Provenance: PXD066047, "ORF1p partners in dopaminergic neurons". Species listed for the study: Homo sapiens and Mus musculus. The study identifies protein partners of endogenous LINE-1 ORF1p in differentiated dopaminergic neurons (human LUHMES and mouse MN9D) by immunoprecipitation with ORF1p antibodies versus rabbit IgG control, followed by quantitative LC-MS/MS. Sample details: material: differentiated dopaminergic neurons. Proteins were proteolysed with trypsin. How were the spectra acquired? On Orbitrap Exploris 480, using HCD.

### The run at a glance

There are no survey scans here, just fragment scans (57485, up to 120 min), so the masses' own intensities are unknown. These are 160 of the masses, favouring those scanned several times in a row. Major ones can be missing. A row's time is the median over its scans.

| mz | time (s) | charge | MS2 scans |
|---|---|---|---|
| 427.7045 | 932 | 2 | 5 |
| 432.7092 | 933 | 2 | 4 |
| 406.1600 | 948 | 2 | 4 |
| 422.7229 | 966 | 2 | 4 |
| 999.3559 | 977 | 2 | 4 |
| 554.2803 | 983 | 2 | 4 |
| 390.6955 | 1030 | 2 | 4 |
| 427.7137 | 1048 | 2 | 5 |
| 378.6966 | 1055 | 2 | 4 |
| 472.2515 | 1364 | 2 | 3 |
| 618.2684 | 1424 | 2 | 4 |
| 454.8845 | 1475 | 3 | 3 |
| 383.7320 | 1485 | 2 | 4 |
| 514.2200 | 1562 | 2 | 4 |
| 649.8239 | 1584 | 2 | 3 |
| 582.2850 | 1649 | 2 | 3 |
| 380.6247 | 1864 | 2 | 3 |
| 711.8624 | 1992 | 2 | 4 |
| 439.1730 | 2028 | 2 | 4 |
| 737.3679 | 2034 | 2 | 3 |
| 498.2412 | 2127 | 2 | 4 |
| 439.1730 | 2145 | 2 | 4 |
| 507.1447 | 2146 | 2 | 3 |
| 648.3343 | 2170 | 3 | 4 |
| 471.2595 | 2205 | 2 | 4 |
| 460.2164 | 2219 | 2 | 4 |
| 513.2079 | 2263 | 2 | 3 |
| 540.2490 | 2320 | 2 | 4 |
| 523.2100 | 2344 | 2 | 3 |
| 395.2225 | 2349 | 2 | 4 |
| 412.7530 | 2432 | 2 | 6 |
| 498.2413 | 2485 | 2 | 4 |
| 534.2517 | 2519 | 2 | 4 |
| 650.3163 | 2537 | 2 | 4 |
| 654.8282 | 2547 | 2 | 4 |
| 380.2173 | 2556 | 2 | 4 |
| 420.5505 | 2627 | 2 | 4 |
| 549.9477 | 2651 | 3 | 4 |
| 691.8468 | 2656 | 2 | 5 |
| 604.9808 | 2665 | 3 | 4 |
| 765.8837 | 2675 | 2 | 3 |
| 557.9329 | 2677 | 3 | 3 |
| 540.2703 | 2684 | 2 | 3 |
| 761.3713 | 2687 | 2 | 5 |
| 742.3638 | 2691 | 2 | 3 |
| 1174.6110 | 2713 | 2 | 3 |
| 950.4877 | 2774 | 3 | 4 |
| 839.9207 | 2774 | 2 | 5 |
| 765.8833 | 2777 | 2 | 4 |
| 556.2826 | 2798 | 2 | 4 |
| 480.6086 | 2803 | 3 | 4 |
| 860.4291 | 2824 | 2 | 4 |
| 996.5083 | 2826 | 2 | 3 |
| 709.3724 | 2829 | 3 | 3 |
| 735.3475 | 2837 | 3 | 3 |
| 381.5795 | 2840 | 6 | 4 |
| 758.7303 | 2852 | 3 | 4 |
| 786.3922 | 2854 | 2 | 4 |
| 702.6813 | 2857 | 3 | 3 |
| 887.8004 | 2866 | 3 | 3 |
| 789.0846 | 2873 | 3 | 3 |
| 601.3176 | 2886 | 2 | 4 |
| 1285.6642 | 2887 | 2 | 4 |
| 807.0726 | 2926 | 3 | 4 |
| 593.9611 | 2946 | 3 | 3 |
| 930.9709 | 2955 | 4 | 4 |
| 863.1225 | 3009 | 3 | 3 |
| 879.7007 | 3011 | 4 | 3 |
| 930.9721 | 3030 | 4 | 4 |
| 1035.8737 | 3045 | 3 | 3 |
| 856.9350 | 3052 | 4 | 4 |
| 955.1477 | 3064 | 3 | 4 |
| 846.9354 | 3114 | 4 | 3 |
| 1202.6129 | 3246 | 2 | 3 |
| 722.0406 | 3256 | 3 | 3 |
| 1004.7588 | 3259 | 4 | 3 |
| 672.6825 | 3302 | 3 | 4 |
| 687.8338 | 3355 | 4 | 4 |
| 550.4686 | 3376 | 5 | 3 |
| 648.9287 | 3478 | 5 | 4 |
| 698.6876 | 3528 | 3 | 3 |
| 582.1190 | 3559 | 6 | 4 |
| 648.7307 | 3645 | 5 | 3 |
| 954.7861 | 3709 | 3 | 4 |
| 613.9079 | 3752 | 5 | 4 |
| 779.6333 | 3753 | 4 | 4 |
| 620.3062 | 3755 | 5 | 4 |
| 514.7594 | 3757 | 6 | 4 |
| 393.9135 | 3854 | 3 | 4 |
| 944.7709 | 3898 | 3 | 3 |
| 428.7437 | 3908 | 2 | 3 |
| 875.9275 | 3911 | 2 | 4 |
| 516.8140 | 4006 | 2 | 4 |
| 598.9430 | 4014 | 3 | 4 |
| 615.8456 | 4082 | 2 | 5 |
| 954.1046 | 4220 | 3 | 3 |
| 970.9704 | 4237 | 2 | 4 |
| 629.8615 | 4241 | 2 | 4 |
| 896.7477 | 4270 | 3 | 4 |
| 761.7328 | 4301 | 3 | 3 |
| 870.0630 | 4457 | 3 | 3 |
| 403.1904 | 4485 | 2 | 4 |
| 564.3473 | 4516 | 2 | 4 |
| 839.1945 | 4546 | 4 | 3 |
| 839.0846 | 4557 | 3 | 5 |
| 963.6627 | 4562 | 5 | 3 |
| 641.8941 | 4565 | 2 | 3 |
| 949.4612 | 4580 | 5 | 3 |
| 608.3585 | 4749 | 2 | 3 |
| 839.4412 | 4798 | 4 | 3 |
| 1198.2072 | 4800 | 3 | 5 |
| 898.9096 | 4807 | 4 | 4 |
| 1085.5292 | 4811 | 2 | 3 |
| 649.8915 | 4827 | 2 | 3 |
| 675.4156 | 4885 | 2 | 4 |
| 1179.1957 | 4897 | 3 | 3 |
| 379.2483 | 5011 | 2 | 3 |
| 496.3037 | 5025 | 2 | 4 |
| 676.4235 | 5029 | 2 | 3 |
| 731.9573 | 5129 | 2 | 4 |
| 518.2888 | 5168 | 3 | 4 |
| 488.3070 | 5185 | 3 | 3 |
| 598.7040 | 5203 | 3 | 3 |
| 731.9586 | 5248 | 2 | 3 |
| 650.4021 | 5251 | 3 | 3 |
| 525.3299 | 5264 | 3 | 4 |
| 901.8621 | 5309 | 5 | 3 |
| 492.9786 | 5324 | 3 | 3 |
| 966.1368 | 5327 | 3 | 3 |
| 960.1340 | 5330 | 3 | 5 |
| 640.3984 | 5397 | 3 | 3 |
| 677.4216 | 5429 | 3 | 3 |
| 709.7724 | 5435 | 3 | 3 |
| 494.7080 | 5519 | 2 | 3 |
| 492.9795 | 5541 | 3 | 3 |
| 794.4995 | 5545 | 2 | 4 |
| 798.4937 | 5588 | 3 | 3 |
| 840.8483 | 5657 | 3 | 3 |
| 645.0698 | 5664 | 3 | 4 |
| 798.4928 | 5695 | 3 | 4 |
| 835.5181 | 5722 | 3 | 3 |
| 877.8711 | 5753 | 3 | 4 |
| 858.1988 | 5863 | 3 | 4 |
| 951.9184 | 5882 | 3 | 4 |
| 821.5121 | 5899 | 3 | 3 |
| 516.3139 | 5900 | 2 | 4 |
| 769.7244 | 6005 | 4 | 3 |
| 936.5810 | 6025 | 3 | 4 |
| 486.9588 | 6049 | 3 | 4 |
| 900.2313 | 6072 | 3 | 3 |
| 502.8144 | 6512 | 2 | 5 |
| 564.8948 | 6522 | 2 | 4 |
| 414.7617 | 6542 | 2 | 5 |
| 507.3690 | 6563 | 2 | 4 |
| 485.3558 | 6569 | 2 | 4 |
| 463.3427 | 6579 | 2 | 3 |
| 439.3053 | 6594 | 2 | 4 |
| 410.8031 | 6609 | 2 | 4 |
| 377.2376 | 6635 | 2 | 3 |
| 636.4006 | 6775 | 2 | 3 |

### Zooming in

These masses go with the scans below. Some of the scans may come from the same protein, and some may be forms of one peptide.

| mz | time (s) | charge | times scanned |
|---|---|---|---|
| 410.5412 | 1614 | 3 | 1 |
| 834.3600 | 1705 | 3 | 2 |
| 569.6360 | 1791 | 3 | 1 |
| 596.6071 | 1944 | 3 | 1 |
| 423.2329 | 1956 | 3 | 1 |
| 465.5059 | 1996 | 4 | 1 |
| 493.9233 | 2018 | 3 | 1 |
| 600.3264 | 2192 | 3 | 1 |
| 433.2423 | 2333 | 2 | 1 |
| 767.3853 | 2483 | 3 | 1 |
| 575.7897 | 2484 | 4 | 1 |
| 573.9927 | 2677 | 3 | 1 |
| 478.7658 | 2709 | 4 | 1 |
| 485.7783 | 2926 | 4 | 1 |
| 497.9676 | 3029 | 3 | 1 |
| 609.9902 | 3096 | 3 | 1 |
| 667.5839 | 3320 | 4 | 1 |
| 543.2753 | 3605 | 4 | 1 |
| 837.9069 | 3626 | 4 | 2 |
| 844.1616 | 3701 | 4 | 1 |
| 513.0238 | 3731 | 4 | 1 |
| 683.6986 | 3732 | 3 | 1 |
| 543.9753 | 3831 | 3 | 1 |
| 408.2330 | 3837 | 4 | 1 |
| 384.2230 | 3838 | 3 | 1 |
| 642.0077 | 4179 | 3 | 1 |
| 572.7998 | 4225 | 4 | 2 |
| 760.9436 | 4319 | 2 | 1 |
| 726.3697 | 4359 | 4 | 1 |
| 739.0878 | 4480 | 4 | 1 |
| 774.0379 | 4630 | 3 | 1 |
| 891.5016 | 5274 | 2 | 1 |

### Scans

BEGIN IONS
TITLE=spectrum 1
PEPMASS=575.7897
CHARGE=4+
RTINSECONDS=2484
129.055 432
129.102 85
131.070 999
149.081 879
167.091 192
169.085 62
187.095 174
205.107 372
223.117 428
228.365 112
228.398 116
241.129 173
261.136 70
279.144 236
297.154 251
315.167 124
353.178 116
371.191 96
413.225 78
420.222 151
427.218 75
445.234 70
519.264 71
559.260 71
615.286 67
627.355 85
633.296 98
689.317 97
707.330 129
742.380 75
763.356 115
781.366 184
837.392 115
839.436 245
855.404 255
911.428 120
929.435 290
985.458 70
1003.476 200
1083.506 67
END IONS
Marked peaks: {"413.225": "y3", "420.222": "y7++", "627.355": "y5", "742.380": "y6", "837.392": "b17++", "839.436": "y7", "1083.506": "y9"}
Peptide matches:
* SGTSVGKVTATDLDEPDTLHTR 60%
Source protein: Desmocollin-1 (DSC1, Q08554), a common contaminant, if the peptide is right

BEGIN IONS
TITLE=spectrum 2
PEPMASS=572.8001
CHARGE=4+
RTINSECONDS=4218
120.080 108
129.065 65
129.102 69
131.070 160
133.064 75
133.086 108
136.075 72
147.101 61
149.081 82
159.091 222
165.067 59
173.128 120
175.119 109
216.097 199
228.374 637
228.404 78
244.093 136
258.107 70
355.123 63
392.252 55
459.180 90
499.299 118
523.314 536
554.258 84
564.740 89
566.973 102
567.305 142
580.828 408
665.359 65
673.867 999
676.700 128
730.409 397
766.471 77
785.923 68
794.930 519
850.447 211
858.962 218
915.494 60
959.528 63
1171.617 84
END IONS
Marked peaks: {"136.075": "imm. Y", "159.091": "imm. W", "175.119": "y1", "216.097": "a2", "244.093": "b2", "258.107": "int EQ", "355.123": "b3-NH3", "392.252": "y6++", "459.180": "b4", "499.299": "y4", "523.314": "y8++", "554.258": "b5-H2O", "580.828": "y9++", "665.359": "y10-NH3++", "673.867": "y10++", "730.409": "y11++", "766.471": "y6-NH3", "785.923": "y12-H2O++", "794.930": "y12++", "850.447": "y13-NH3++", "858.962": "y13++", "915.494": "y14++"}
Peptide matches:
* NEQSLQEIWDYVKRPNLR 99%
Source protein: LINE-1 retrotransposable element ORF1 protein (L1RE1, Q9UN81)

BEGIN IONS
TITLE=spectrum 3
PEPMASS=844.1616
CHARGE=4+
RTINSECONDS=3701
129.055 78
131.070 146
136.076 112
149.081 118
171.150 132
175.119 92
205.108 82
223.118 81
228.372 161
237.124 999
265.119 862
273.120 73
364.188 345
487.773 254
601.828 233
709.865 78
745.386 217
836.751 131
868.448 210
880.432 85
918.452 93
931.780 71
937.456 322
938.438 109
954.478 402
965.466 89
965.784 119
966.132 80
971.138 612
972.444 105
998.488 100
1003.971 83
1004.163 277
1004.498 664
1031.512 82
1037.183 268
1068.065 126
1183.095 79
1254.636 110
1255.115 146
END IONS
Marked peaks: {"136.076": "imm. Y", "175.119": "y1", "237.124": "a2", "265.119": "b2", "273.120": "int TGN", "364.188": "b3", "487.773": "y9++", "601.828": "y11++", "709.865": "y13++", "745.386": "y14++", "836.751": "y24+++", "868.448": "y16++", "880.432": "y25+++", "918.452": "y26+++", "937.456": "y27+++", "954.478": "y18++", "971.138": "y28+++", "1004.163": "y29+++", "1004.498": "y29+++ isotope", "1037.183": "y30+++", "1068.065": "y20++", "1254.636": "y24++"}
Peptide matches:
* TYVVTGNMGSNDKVGDFVATDLDTGRPSTTVR 90%
Source protein: Desmoglein-1 (DSG1, Q02413), a common contaminant

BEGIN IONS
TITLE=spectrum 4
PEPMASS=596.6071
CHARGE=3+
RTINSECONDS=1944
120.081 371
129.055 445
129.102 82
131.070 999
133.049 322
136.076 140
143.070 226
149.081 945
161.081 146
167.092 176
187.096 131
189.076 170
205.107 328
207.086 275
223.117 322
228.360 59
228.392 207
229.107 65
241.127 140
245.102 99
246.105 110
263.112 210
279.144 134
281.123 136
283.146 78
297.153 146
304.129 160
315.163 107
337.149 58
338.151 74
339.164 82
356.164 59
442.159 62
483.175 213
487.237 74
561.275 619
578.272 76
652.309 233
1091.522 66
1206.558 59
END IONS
Marked peaks: {"120.081": "imm. F", "129.102": "y1-H2O", "136.076": "imm. Y", "304.129": "b3-H2O", "652.309": "y13++", "1091.522": "y11", "1206.558": "y12"}
Peptide matches:
* SSFYPDGGDQETAKTGK 60%
Source protein: Bcl-2-associated transcription factor 1 (BCLAF1, Q9NYF8), if the peptide is right

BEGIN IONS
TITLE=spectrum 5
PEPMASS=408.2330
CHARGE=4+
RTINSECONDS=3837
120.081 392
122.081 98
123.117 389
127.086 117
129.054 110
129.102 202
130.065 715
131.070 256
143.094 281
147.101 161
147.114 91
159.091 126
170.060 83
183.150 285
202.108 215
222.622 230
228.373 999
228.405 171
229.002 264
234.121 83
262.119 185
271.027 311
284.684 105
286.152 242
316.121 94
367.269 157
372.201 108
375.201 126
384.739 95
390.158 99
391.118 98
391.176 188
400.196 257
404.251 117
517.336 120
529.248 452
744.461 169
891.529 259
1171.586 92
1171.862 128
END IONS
Marked peaks: {"120.081": "imm. F", "129.102": "y1-H2O", "147.114": "y1", "159.091": "imm. W", "286.152": "b2", "375.201": "int IFN", "404.251": "y3", "517.336": "y4", "529.248": "b4", "744.461": "y6", "891.529": "y7"}
Peptide matches:
* REWGPIFNILKEK 99%
Source protein: LINE-1 retrotransposable element ORF1 protein (L1RE1, Q9UN81)

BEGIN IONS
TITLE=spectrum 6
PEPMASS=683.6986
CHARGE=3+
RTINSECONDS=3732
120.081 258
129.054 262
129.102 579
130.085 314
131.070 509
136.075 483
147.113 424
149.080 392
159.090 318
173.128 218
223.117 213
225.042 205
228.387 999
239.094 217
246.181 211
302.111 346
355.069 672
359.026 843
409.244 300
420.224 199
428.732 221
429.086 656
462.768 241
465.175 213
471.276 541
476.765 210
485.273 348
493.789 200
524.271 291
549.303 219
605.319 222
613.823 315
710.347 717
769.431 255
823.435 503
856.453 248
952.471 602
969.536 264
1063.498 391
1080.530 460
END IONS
Marked peaks: {"129.102": "y1-H2O", "130.085": "y1-NH3", "136.075": "imm. Y", "147.113": "y1", "159.090": "imm. W", "246.181": "y2", "302.111": "int WD", "409.244": "y3", "420.224": "b7-NH3++", "428.732": "b7++", "465.175": "int WDY", "476.765": "b8-NH3++", "485.273": "b8++", "524.271": "y4", "549.303": "b9++", "605.319": "b10-NH3++", "613.823": "b10++", "710.347": "y5", "769.431": "b6", "823.435": "y6", "856.453": "b7", "952.471": "y7", "969.536": "b8", "1063.498": "y8-NH3", "1080.530": "y8"}
Peptide matches:
* IKRNEQSLQEIWDYVK 99%
Source protein: LINE-1 retrotransposable element ORF1 protein (L1RE1, Q9UN81)

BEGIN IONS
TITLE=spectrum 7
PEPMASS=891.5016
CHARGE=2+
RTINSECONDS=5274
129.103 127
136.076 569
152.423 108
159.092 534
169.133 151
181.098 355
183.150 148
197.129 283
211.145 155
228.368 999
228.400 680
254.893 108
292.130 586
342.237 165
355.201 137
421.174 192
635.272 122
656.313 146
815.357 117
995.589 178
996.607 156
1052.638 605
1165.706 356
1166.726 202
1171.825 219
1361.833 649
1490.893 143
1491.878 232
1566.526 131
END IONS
Marked peaks: none
Peptide matches: none found

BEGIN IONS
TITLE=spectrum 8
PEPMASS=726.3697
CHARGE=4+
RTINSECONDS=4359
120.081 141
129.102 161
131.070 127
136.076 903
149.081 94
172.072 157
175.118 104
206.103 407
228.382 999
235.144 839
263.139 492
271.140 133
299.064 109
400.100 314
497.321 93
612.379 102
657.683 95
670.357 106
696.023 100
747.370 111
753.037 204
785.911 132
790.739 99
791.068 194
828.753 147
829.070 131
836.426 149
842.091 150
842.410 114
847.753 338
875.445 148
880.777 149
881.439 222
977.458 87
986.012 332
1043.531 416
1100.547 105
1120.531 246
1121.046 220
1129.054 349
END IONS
Marked peaks: {"120.081": "imm. F", "136.076": "imm. Y", "172.072": "int GN", "175.118": "y1", "235.144": "a2", "263.139": "b2", "271.140": "int VGN", "657.683": "y17+++", "696.023": "y18+++", "753.037": "y20+++", "785.911": "y13++", "790.739": "y21+++", "791.068": "y21+++ isotope", "828.753": "y22+++", "836.426": "y14++", "847.753": "y23+++", "880.777": "y24+++", "986.012": "y17++", "1043.531": "y9", "1100.547": "y19++", "1120.531": "y20-NH3++", "1129.054": "y20++"}
Peptide matches:
* VYVGNLGNN[Deamidated]GNKTELERAFGYYGPLR 75%
* VYVGNLGN[Deamidated]NGNKTELERAFGYYGPLR 15%
The fragments leave the site open.
Source protein: Serine/arginine-rich splicing factor 3 (SRSF3, P84103)

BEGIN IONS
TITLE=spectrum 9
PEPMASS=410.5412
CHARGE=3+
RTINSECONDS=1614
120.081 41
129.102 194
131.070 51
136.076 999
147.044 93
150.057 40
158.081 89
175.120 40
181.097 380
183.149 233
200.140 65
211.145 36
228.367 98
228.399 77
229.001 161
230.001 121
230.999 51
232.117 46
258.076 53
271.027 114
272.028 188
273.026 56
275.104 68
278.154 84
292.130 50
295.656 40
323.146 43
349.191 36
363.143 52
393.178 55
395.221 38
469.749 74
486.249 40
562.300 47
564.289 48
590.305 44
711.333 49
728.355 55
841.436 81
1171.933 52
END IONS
Marked peaks: {"136.076": "imm. Y", "150.057": "y1", "275.104": "b2-NH3", "278.154": "y2", "292.130": "b2", "323.146": "int NHA", "349.191": "y3", "469.749": "y8++", "486.249": "y4", "590.305": "int PLQNH", "711.333": "y6-NH3", "728.355": "y6", "841.436": "y7"}
Peptide matches:
* YQPLQNHAKM 99%
Source protein: LINE-1 retrotransposable element ORF1 protein (L1RE1, Q9UN81)

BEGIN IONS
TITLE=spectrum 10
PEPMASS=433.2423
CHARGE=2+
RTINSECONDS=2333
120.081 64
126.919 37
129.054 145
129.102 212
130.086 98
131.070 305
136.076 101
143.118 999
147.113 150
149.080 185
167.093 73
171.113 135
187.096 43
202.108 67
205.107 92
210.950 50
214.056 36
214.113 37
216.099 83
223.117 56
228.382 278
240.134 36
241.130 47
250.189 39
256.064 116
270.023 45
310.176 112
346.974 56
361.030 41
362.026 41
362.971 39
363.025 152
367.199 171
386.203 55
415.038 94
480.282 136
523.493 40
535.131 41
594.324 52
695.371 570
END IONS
Marked peaks: {"129.102": "y1-H2O", "130.086": "y1-NH3", "136.076": "imm. Y", "143.118": "a2", "147.113": "y1", "171.113": "b2", "216.099": "int TN", "310.176": "y2", "367.199": "y3", "386.203": "b4", "480.282": "y4", "594.324": "y5", "695.371": "y6"}
Peptide matches:
* GITNLGYK 99%
Source protein: Alpha-aminoadipic semialdehyde synthase, mitochondrial (AASS, Q9UDR5)

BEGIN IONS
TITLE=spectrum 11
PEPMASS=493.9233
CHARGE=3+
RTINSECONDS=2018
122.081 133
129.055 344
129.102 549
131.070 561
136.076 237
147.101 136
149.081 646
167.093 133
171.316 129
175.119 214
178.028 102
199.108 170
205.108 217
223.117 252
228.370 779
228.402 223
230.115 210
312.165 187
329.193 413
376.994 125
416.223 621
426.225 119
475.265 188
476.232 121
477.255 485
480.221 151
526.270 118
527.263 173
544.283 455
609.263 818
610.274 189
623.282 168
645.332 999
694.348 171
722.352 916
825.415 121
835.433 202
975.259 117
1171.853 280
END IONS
Marked peaks: {"175.119": "y1", "230.115": "int TQ", "312.165": "y3-NH3", "329.193": "y3", "416.223": "y4", "480.221": "b5", "526.270": "y5-H2O", "527.263": "y5-NH3", "544.283": "y5", "609.263": "b6", "645.332": "y6", "694.348": "a7", "722.352": "b7", "835.433": "b8"}
Peptide matches:
* VDHGAEIITQSPGR 99%
Source protein: Microtubule-associated protein 2 (MAP2, P11137)

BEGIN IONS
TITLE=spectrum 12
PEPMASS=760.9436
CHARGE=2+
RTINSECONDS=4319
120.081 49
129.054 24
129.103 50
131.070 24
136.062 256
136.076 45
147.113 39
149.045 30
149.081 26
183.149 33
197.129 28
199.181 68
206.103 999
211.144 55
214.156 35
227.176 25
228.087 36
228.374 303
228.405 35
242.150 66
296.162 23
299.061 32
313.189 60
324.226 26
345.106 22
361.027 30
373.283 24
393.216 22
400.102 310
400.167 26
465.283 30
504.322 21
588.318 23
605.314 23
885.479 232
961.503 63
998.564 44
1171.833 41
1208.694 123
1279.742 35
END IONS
Marked peaks: {"214.156": "a2", "242.150": "b2", "296.162": "b3-NH3", "313.189": "b3", "393.216": "b4-NH3", "588.318": "y6", "885.479": "y9", "998.564": "y10", "1208.694": "y12", "1279.742": "y13"}
Peptide matches:
* QLAPLLPSLAPSSAR 90%
Source protein: Heterogeneous nuclear ribonucleoprotein D-like (HNRNPDL, O14979)
Probable co-eluting peptide: IITHPNFNGNTLDNDIMLIK, charge 3, m/z 761.73; its peaks: y1 147.113, b2 227.176, y3 373.283, b4 465.283, y4 504.322, y8 961.503

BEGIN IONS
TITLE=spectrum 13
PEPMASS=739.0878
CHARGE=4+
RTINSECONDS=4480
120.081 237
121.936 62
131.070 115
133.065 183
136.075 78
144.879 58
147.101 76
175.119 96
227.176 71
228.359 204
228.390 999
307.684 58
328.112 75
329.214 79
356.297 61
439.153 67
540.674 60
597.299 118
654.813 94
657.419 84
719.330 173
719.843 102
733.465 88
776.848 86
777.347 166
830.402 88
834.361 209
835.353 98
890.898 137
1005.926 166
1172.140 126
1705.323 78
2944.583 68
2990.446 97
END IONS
Marked peaks: {"120.081": "imm. F", "136.075": "imm. Y", "175.119": "y1", "227.176": "b2", "328.112": "int PDD", "329.214": "y5++", "597.299": "y9++", "654.813": "y10++", "657.419": "y5", "719.330": "y11++", "776.848": "y12++", "830.402": "b7", "834.361": "y13++", "890.898": "y14++", "1005.926": "y16++"}
Peptide matches:
* ILEPDDFLDDLDDEDYEEDTPKRR 45%
* IIEPDDFLDDLDDEDYEEDTPKRR 45%
Mass alone cannot separate the I and L versions.
Source protein: Zinc finger protein ubi-d4 (DPF2, Q92785)

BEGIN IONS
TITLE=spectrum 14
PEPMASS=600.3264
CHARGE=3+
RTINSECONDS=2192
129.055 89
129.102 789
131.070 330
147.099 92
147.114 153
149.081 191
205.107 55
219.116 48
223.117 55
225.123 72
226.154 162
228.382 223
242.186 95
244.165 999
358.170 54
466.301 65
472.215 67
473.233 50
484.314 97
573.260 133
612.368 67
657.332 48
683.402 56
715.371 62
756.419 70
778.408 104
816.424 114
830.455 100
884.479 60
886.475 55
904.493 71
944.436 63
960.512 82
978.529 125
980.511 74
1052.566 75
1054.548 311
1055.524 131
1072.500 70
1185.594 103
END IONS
Marked peaks: {"129.102": "y1-H2O", "147.114": "y1", "225.123": "b2-H2O", "226.154": "y2-H2O", "244.165": "y2", "358.170": "int KND", "466.301": "b4-H2O", "472.215": "int NKND", "473.233": "y4", "484.314": "b4", "612.368": "b5", "683.402": "b6", "715.371": "y6", "778.408": "b14++", "816.424": "y7", "884.479": "b8"}
Peptide matches:
* [Acetyl]-SLKLQASNVTNKNDPK 99%
Source protein: RNA-binding protein Raly (RALY, Q9UKM9)

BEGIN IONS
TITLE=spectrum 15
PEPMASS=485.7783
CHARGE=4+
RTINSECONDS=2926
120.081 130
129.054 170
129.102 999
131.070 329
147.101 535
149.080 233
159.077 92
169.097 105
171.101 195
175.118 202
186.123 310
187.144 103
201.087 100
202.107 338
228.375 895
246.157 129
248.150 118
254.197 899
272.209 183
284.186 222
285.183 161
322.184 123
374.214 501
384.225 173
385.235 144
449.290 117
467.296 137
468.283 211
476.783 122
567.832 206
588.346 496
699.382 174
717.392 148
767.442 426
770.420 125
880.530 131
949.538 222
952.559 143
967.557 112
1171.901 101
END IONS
Marked peaks: {"169.097": "b2-NH3", "175.118": "y1", "186.123": "b2", "246.157": "y2", "374.214": "y3", "476.783": "b9++", "567.832": "b11-H2O++", "588.346": "y5", "699.382": "y6-H2O", "717.392": "y6", "770.420": "y7-H2O", "952.559": "b9"}
Peptide matches:
* GKPIRLTADLSAETLQAR 90%
Source protein: LINE-1 retrotransposable element ORF1 protein (L1RE1, Q9UN81)

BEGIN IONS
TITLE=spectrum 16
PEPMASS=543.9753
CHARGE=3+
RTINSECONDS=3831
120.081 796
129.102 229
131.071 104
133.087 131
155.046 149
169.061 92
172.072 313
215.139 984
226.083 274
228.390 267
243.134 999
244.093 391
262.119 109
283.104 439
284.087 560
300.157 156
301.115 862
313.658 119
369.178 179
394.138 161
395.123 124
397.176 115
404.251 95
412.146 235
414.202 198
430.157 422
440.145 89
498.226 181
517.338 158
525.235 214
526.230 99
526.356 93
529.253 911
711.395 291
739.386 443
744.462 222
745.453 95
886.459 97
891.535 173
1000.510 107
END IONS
The same neutral mass as scan 5, at another charge and at about the same time. Shared peaks include scan 5's b4, y3, y4, y6 and y7.
Marked peaks: {"120.081": "imm. F", "129.102": "y1-H2O", "313.658": "b5++", "404.251": "y3", "517.338": "y4", "529.253": "b4", "711.395": "a6", "739.386": "b6", "744.462": "y6", "886.459": "b7", "891.535": "y7", "1000.510": "b8"}
Peptide matches:
* REWGPIFNILKEK 99%
Source protein: LINE-1 retrotransposable element ORF1 protein (L1RE1, Q9UN81)

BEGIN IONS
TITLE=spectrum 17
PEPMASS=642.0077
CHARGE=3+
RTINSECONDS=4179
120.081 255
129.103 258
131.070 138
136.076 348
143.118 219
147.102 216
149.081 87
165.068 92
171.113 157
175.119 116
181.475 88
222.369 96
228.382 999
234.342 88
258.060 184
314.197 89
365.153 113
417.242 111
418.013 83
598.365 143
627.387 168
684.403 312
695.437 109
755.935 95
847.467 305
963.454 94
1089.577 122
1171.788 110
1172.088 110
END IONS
Marked peaks: {"120.081": "imm. F", "136.076": "imm. Y", "143.118": "a2", "171.113": "b2", "175.119": "y1", "314.197": "y5++", "417.242": "y3", "627.387": "y5", "684.403": "y6", "847.467": "y7", "963.454": "b9", "1089.577": "y9"}
Peptide matches:
* GLM[Oxidation]GPFSKEIYGPILER at M+1 98%
Source protein: Alpha-aminoadipic semialdehyde synthase, mitochondrial (AASS, Q9UDR5)

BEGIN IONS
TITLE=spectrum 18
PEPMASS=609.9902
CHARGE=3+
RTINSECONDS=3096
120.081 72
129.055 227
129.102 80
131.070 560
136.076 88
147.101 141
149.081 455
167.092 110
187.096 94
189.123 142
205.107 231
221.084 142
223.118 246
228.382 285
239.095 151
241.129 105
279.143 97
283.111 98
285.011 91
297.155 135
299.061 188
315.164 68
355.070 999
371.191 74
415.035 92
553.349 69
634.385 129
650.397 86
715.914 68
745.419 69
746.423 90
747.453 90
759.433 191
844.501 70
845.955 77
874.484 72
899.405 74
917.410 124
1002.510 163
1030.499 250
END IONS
Marked peaks: {"136.076": "imm. Y", "283.111": "a2", "553.349": "y5", "634.385": "y12++", "650.397": "y6", "715.914": "y13++", "747.453": "y7", "759.433": "y14++", "844.501": "y8"}
Peptide matches:
* M[Oxidation]YSYPARVPPPPPIAR 90%
Source protein: Heterogeneous nuclear ribonucleoproteins C1/C2 (HNRNPC, P07910)

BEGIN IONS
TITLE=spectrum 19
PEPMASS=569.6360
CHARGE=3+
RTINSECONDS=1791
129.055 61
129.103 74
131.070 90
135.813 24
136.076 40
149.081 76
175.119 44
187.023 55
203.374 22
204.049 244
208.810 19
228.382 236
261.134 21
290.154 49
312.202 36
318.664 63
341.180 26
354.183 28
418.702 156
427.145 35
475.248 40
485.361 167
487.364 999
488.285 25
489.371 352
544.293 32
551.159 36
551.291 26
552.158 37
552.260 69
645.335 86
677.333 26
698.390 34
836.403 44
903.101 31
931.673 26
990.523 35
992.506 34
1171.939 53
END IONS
Compared with scan 11, the neutral mass is about 227.14 Da heavier. Recurring here: that scan's y1, y5 and y6. Moved by the same mass: that scan's b6 to 836.403 (b8 here).
Marked peaks: {"175.119": "y1", "290.154": "b5++", "318.664": "b6++", "354.183": "b7++", "418.702": "b8++", "475.248": "b9++", "544.293": "y5", "645.335": "y6", "836.403": "b8"}
Peptide matches:
* ARVDHGAEIITQSPGR 99%
Source protein: Microtubule-associated protein 2 (MAP2, P11137)

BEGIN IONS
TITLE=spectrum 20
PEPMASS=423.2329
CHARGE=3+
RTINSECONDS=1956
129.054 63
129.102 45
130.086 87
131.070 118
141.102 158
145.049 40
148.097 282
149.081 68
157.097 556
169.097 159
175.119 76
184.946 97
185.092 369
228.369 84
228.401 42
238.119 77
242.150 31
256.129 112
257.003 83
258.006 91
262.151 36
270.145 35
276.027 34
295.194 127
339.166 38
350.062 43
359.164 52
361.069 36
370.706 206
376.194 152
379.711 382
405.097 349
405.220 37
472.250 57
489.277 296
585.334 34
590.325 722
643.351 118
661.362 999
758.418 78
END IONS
Marked peaks: {"175.119": "y1", "472.250": "y4", "585.334": "y5"}
Peptide matches:
* KAPM[Oxidation]APALEAPR 90%
Source protein: Arf-GAP with coiled-coil, ANK repeat and PH domain-containing protein 3 (ACAP3, Q96P50)

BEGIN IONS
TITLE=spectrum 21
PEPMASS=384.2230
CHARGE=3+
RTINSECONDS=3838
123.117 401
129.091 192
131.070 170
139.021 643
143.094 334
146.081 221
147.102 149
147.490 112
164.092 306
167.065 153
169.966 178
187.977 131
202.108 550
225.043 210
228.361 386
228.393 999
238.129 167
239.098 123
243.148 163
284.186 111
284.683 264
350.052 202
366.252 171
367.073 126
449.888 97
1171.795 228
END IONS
Marked peaks: none
Peptide matches: not identified

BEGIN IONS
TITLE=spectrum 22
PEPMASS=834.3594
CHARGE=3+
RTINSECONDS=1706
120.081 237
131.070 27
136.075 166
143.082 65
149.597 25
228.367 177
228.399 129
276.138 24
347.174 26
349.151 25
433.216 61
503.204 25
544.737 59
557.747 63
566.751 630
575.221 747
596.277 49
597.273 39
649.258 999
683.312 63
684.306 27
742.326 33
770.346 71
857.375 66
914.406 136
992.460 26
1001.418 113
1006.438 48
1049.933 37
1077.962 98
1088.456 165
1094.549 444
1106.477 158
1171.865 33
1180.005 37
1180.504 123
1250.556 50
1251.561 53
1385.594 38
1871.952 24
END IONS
Marked peaks: {"120.081": "imm. F", "136.075": "imm. Y", "143.082": "b2", "276.138": "int AFG", "347.174": "b4", "349.151": "int FGGS", "433.216": "y5", "544.737": "y12++", "596.277": "y6", "597.273": "b15++", "683.312": "y7", "742.326": "b18-NH3++", "770.346": "y8", "857.375": "y9", "914.406": "y10", "992.460": "b12", "1001.418": "y11", "1077.962": "y25++", "1088.456": "y12", "1106.477": "y26++", "1180.005": "y27++", "1250.556": "b16", "1251.561": "b16 isotope"}
Peptide matches:
* AAFGGSGGRGSSSGGGYSSGSSSYGSGGR 99%
Source protein: Keratin, type II cytoskeletal 2 epidermal (KRT2, P35908) (or a close relative), a common contaminant

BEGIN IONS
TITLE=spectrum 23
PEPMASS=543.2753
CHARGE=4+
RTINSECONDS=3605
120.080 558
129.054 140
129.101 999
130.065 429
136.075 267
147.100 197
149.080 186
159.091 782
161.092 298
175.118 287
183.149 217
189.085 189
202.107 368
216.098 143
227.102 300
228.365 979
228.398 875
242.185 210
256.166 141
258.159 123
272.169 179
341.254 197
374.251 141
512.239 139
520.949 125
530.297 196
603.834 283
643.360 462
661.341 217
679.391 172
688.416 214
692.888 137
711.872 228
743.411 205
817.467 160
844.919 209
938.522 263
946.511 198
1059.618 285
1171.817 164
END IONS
Marked peaks: {"120.080": "imm. F", "159.091": "imm. W", "161.092": "a2", "175.118": "y1", "189.085": "b2", "374.251": "y3", "530.297": "y8++", "603.834": "y9++", "661.341": "y10++", "688.416": "y5", "711.872": "y11++", "817.467": "y6", "946.511": "y7"}
Peptide matches:
* TSSGLGGSTTDFLEEWKAKR 99%
Source protein: PRKC apoptosis WT1 regulator protein (PAWR, Q96IZ0)

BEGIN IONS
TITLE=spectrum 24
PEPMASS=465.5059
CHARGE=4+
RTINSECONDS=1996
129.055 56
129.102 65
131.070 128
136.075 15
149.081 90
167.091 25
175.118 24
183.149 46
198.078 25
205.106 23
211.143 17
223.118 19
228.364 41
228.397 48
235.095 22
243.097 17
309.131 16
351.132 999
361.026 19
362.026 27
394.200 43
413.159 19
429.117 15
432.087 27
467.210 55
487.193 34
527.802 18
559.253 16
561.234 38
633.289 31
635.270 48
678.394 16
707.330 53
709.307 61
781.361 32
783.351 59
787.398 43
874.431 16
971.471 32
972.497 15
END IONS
Marked peaks: {"175.118": "y1", "183.149": "a2", "211.143": "b2", "394.200": "y6++", "527.802": "b10-H2O++", "787.398": "y6", "874.431": "y7", "971.471": "y8"}
Peptide matches:
* PLAKDLLHPSPEEEKR 90%
Source protein: Small ribosomal subunit protein eS27 (RPS27, P42677)

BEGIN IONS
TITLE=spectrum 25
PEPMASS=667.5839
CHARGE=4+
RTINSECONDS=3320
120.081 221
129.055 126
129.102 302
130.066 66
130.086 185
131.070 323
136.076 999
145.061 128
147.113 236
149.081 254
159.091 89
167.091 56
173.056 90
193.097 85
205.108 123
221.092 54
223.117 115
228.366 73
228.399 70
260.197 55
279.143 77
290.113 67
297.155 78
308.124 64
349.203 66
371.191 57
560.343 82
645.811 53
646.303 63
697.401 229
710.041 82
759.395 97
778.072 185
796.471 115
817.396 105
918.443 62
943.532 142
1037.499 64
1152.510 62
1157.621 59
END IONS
Marked peaks: {"120.081": "imm. F", "129.102": "y1-H2O", "130.086": "y1-NH3", "136.076": "imm. Y", "145.061": "a2", "147.113": "y1", "173.056": "b2", "193.097": "int GY-CO", "221.092": "int GY", "260.197": "y2", "308.124": "a3", "349.203": "y6++", "560.343": "y5", "697.401": "y6", "710.041": "y18+++", "778.072": "y20+++", "796.471": "y7", "943.532": "y8", "1037.499": "b9", "1152.510": "b10", "1157.621": "y10"}
Peptide matches:
* N[Deamidated]GYGFINRNDTKEDVFVHQTAIK 95%
Source protein: Y-box-binding protein 1 (YBX1, P67809) (or a close relative)

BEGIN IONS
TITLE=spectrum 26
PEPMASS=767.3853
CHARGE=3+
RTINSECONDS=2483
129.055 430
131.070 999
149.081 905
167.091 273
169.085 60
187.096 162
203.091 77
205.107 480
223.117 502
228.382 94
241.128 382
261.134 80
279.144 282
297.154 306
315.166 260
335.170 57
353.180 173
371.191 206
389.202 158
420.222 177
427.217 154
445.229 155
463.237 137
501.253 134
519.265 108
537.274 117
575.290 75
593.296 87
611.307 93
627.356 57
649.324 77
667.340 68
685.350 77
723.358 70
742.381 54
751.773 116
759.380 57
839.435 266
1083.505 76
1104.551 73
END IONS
Marked peaks: {"420.222": "y7++", "627.356": "y5", "742.381": "y6", "839.435": "y7", "1083.505": "y9", "1104.551": "b12"}
Peptide matches:
* SGTSVGKVTATDLDEPDTLHTR 60%
Source protein: Desmocollin-1 (DSC1, Q08554), a common contaminant, if the peptide is right

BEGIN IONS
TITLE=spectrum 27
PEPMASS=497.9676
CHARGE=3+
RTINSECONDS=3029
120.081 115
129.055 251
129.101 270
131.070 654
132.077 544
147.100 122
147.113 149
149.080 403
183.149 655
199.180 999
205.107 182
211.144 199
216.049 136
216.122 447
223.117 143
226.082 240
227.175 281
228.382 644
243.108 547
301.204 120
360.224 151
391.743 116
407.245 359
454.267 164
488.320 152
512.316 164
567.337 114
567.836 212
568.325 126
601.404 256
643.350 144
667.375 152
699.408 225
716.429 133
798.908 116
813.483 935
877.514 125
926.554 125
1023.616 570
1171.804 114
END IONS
Marked peaks: {"129.101": "y1-H2O", "147.113": "y1", "183.149": "int PL-CO", "199.180": "a2", "211.144": "int PL", "227.175": "b2", "243.108": "int NQ", "301.204": "y5++", "360.224": "y3", "407.245": "y7++", "454.267": "int PDLK", "488.320": "y4", "512.316": "y9++", "567.337": "y10-H2O++", "567.836": "y10-NH3++", "601.404": "y5", "667.375": "int PDLKNV", "699.408": "y6-NH3", "716.429": "y6", "813.483": "y7", "1023.616": "y9"}
Peptide matches:
* LINQPLPDLKNVK 99%
Source protein: Microtubule-associated protein 2 (MAP2, P11137)

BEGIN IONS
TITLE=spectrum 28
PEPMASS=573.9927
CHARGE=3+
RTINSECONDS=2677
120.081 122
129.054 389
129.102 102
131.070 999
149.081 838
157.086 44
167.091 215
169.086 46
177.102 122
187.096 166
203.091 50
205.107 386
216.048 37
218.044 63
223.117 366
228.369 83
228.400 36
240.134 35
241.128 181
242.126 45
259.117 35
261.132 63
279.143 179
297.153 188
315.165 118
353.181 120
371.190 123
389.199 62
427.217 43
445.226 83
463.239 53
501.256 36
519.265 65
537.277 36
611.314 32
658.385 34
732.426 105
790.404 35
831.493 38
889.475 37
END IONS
Marked peaks: {"120.081": "imm. F", "129.102": "y1-H2O", "177.102": "a2", "658.385": "y13++", "732.426": "y7", "790.404": "b8", "831.493": "y8", "889.475": "b9"}
Peptide matches:
* GFSIAKEGVVGAVEKTK 90%
Source protein: Gamma-synuclein (SNCG, O76070)

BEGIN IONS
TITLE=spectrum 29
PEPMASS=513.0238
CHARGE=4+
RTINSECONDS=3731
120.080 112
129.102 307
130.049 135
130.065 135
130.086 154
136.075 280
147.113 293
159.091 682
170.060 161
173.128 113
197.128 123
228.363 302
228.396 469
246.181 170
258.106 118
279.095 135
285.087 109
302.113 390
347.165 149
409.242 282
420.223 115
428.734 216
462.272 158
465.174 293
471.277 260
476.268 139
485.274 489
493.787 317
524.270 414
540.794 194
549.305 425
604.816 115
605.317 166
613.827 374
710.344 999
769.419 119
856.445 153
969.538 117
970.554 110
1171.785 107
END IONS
Same neutral mass as scan 6, at another charge and at about the same time. The peaks in common include scan 6's b8++, b9++, b10++, y1, y2, y3, y4 and y5.
Marked peaks: {"129.102": "y1-H2O", "130.086": "y1-NH3", "136.075": "imm. Y", "147.113": "y1", "159.091": "imm. W", "246.181": "y2", "258.106": "int EQ", "279.095": "int DY", "302.113": "int WD", "347.165": "y5-NH3++", "409.242": "y3", "420.223": "b7-NH3++", "428.734": "b7++", "465.174": "int WDY", "476.268": "b8-H2O++", "485.274": "b8++", "524.270": "y4", "540.794": "b9-NH3++", "549.305": "b9++", "604.816": "b10-H2O++", "605.317": "b10-NH3++", "613.827": "b10++", "710.344": "y5", "769.419": "b6", "969.538": "b8"}
Peptide matches:
* IKRNEQSLQEIWDYVK 99%
Source protein: LINE-1 retrotransposable element ORF1 protein (L1RE1, Q9UN81)

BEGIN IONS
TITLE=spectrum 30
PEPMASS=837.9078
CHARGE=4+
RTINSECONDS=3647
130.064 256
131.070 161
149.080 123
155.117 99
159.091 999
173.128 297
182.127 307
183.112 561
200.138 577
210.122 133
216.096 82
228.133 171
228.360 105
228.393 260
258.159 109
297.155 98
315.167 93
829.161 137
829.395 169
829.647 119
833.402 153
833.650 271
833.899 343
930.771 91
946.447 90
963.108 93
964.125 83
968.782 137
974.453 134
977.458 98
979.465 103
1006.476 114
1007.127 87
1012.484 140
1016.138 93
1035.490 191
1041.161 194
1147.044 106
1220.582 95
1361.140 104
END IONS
Marked peaks: none
Peptide matches: not identified

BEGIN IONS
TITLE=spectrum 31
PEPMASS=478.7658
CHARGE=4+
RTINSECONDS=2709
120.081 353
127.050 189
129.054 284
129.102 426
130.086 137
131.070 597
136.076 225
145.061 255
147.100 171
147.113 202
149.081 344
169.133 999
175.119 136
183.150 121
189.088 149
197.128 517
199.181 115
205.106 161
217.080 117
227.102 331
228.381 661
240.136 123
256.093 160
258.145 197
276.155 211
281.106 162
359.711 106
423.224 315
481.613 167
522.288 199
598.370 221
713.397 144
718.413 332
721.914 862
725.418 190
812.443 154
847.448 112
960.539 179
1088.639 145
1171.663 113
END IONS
Marked peaks: {"120.081": "imm. F", "127.050": "b2-H2O", "129.102": "y1-H2O", "130.086": "y1-NH3", "145.061": "b2", "147.113": "y1", "169.133": "int PV-CO", "189.088": "int SE-CO", "197.128": "int PV", "217.080": "int SE", "227.102": "int EP", "256.093": "b3-H2O", "258.145": "y2-H2O", "276.155": "y2", "359.711": "y6++", "423.224": "y3", "481.613": "y12+++", "522.288": "y4", "713.397": "y12-NH3++", "718.413": "y6", "721.914": "y12++", "725.418": "int PEKKLE", "847.448": "y7", "960.539": "y8", "1088.639": "y9"}
Peptide matches:
* GSEPVPEKKLEPVVFEK 99%
Source protein: Stromal membrane-associated protein 2 (SMAP2, Q8WU79)

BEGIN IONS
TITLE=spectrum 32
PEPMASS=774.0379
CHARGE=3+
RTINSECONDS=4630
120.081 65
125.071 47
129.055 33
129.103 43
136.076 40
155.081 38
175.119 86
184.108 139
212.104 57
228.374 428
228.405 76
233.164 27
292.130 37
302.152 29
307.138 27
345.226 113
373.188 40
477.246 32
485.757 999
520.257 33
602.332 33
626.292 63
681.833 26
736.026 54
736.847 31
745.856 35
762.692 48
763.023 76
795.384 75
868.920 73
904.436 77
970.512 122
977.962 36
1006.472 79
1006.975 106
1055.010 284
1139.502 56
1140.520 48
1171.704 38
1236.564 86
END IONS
Marked peaks: {"120.081": "imm. F", "155.081": "int PG", "175.119": "y1", "184.108": "a2", "212.104": "b2", "292.130": "b3-NH3", "302.152": "int PGF", "345.226": "y3", "373.188": "int PGFA", "477.246": "y9-NH3++", "485.757": "y9++", "520.257": "int PGFAF", "602.332": "y6", "626.292": "int PRDAAD", "736.026": "y20+++", "736.847": "y13-H2O++", "745.856": "y13++", "795.384": "y14++", "868.920": "y15++", "904.436": "y16++", "970.512": "y9", "977.962": "y17++", "1006.472": "y18++", "1006.975": "y18++ isotope", "1055.010": "y19++"}
Peptide matches:
* NPPGFAFVEFEDPRDAADAVR 99%
Source protein: Serine/arginine-rich splicing factor 3 (SRSF3, P84103)

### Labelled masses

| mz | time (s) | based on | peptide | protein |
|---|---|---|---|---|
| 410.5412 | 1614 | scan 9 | YQPLQNHAKM | L1RE1 |
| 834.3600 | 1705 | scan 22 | AAFGGSGGRGSSSGGGYSSGSSSYGSGGR | KRT2 (or a close relative), a contaminant |
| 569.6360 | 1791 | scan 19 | ARVDHGAEIITQSPGR | MAP2 |
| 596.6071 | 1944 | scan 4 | SSFYPDGGDQETAKTGK (uncertain) | BCLAF1, if the peptide is right |
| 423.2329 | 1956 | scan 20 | KAPM[Oxidation]APALEAPR | ACAP3 |
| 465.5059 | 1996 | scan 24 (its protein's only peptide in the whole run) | PLAKDLLHPSPEEEKR | RPS27 (rests on one peptide) |
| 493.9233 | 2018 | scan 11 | VDHGAEIITQSPGR | MAP2 |
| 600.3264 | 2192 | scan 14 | [Acetyl]-SLKLQASNVTNKNDPK | RALY |
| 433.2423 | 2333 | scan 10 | GITNLGYK | AASS |
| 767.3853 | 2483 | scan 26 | SGTSVGKVTATDLDEPDTLHTR (uncertain) | DSC1, a contaminant, if the peptide is right |
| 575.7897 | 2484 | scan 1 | SGTSVGKVTATDLDEPDTLHTR (uncertain) | DSC1, a contaminant, if the peptide is right |
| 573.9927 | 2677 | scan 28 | GFSIAKEGVVGAVEKTK | SNCG |
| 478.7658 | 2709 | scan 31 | GSEPVPEKKLEPVVFEK | SMAP2 |
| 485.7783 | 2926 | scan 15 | GKPIRLTADLSAETLQAR | L1RE1 |
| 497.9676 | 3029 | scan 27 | LINQPLPDLKNVK | MAP2 |
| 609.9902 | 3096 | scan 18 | M[Oxidation]YSYPARVPPPPPIAR | HNRNPC |
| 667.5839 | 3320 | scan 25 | N[Deamidated]GYGFINRNDTKEDVFVHQTAIK | YBX1 (or a close relative) |
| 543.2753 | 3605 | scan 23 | TSSGLGGSTTDFLEEWKAKR | PAWR |
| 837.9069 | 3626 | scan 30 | unknown | - |
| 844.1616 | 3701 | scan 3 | TYVVTGNMGSNDKVGDFVATDLDTGRPSTTVR | DSG1, a contaminant |
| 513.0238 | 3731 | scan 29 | IKRNEQSLQEIWDYVK | L1RE1 |
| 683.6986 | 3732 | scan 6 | IKRNEQSLQEIWDYVK | L1RE1 |
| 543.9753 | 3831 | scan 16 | REWGPIFNILKEK | L1RE1 |
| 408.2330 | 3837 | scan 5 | REWGPIFNILKEK | L1RE1 |
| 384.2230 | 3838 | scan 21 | unknown | - |
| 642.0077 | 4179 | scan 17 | GLM[Oxidation]GPFSKEIYGPILER at M+1 | AASS |
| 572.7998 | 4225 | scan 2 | NEQSLQEIWDYVKRPNLR | L1RE1 |
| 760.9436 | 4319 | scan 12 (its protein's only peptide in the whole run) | QLAPLLPSLAPSSAR | HNRNPDL (rests on one peptide) |
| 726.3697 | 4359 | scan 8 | VYVGNLGNN[Deamidated]GNKTELERAFGYYGPLR (site uncertain) | SRSF3 |
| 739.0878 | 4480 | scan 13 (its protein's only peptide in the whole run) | ILEPDDFLDDLDDEDYEEDTPKRR (I or L uncertain) | DPF2 (rests on one peptide) |
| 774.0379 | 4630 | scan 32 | NPPGFAFVEFEDPRDAADAVR | SRSF3 |
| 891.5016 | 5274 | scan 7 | unknown | - |

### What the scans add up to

- Scans 2, 5, 6, 9, 15, 16 and 29: 5 peptides of LINE-1 retrotransposable element ORF1 protein (L1RE1, Q9UN81). These scans cover residues 139-159, 244-274 and 329-338 of its 338 residues.
- Scans 8 and 32: 2 peptides of Serine/arginine-rich splicing factor 3 (SRSF3, P84103). These scans cover residues 12-37 and 44-64 of its 164 residues.
- Scans 10 and 17: 2 peptides of Alpha-aminoadipic semialdehyde synthase, mitochondrial (AASS, Q9UDR5). These scans cover residues 49-56 and 894-910 of its 926 residues.
- Scans 11, 19 and 27: 3 peptides of Microtubule-associated protein 2 (MAP2, P11137). These scans cover residues 1662-1674 and 1770-1785 of its 1827 residues.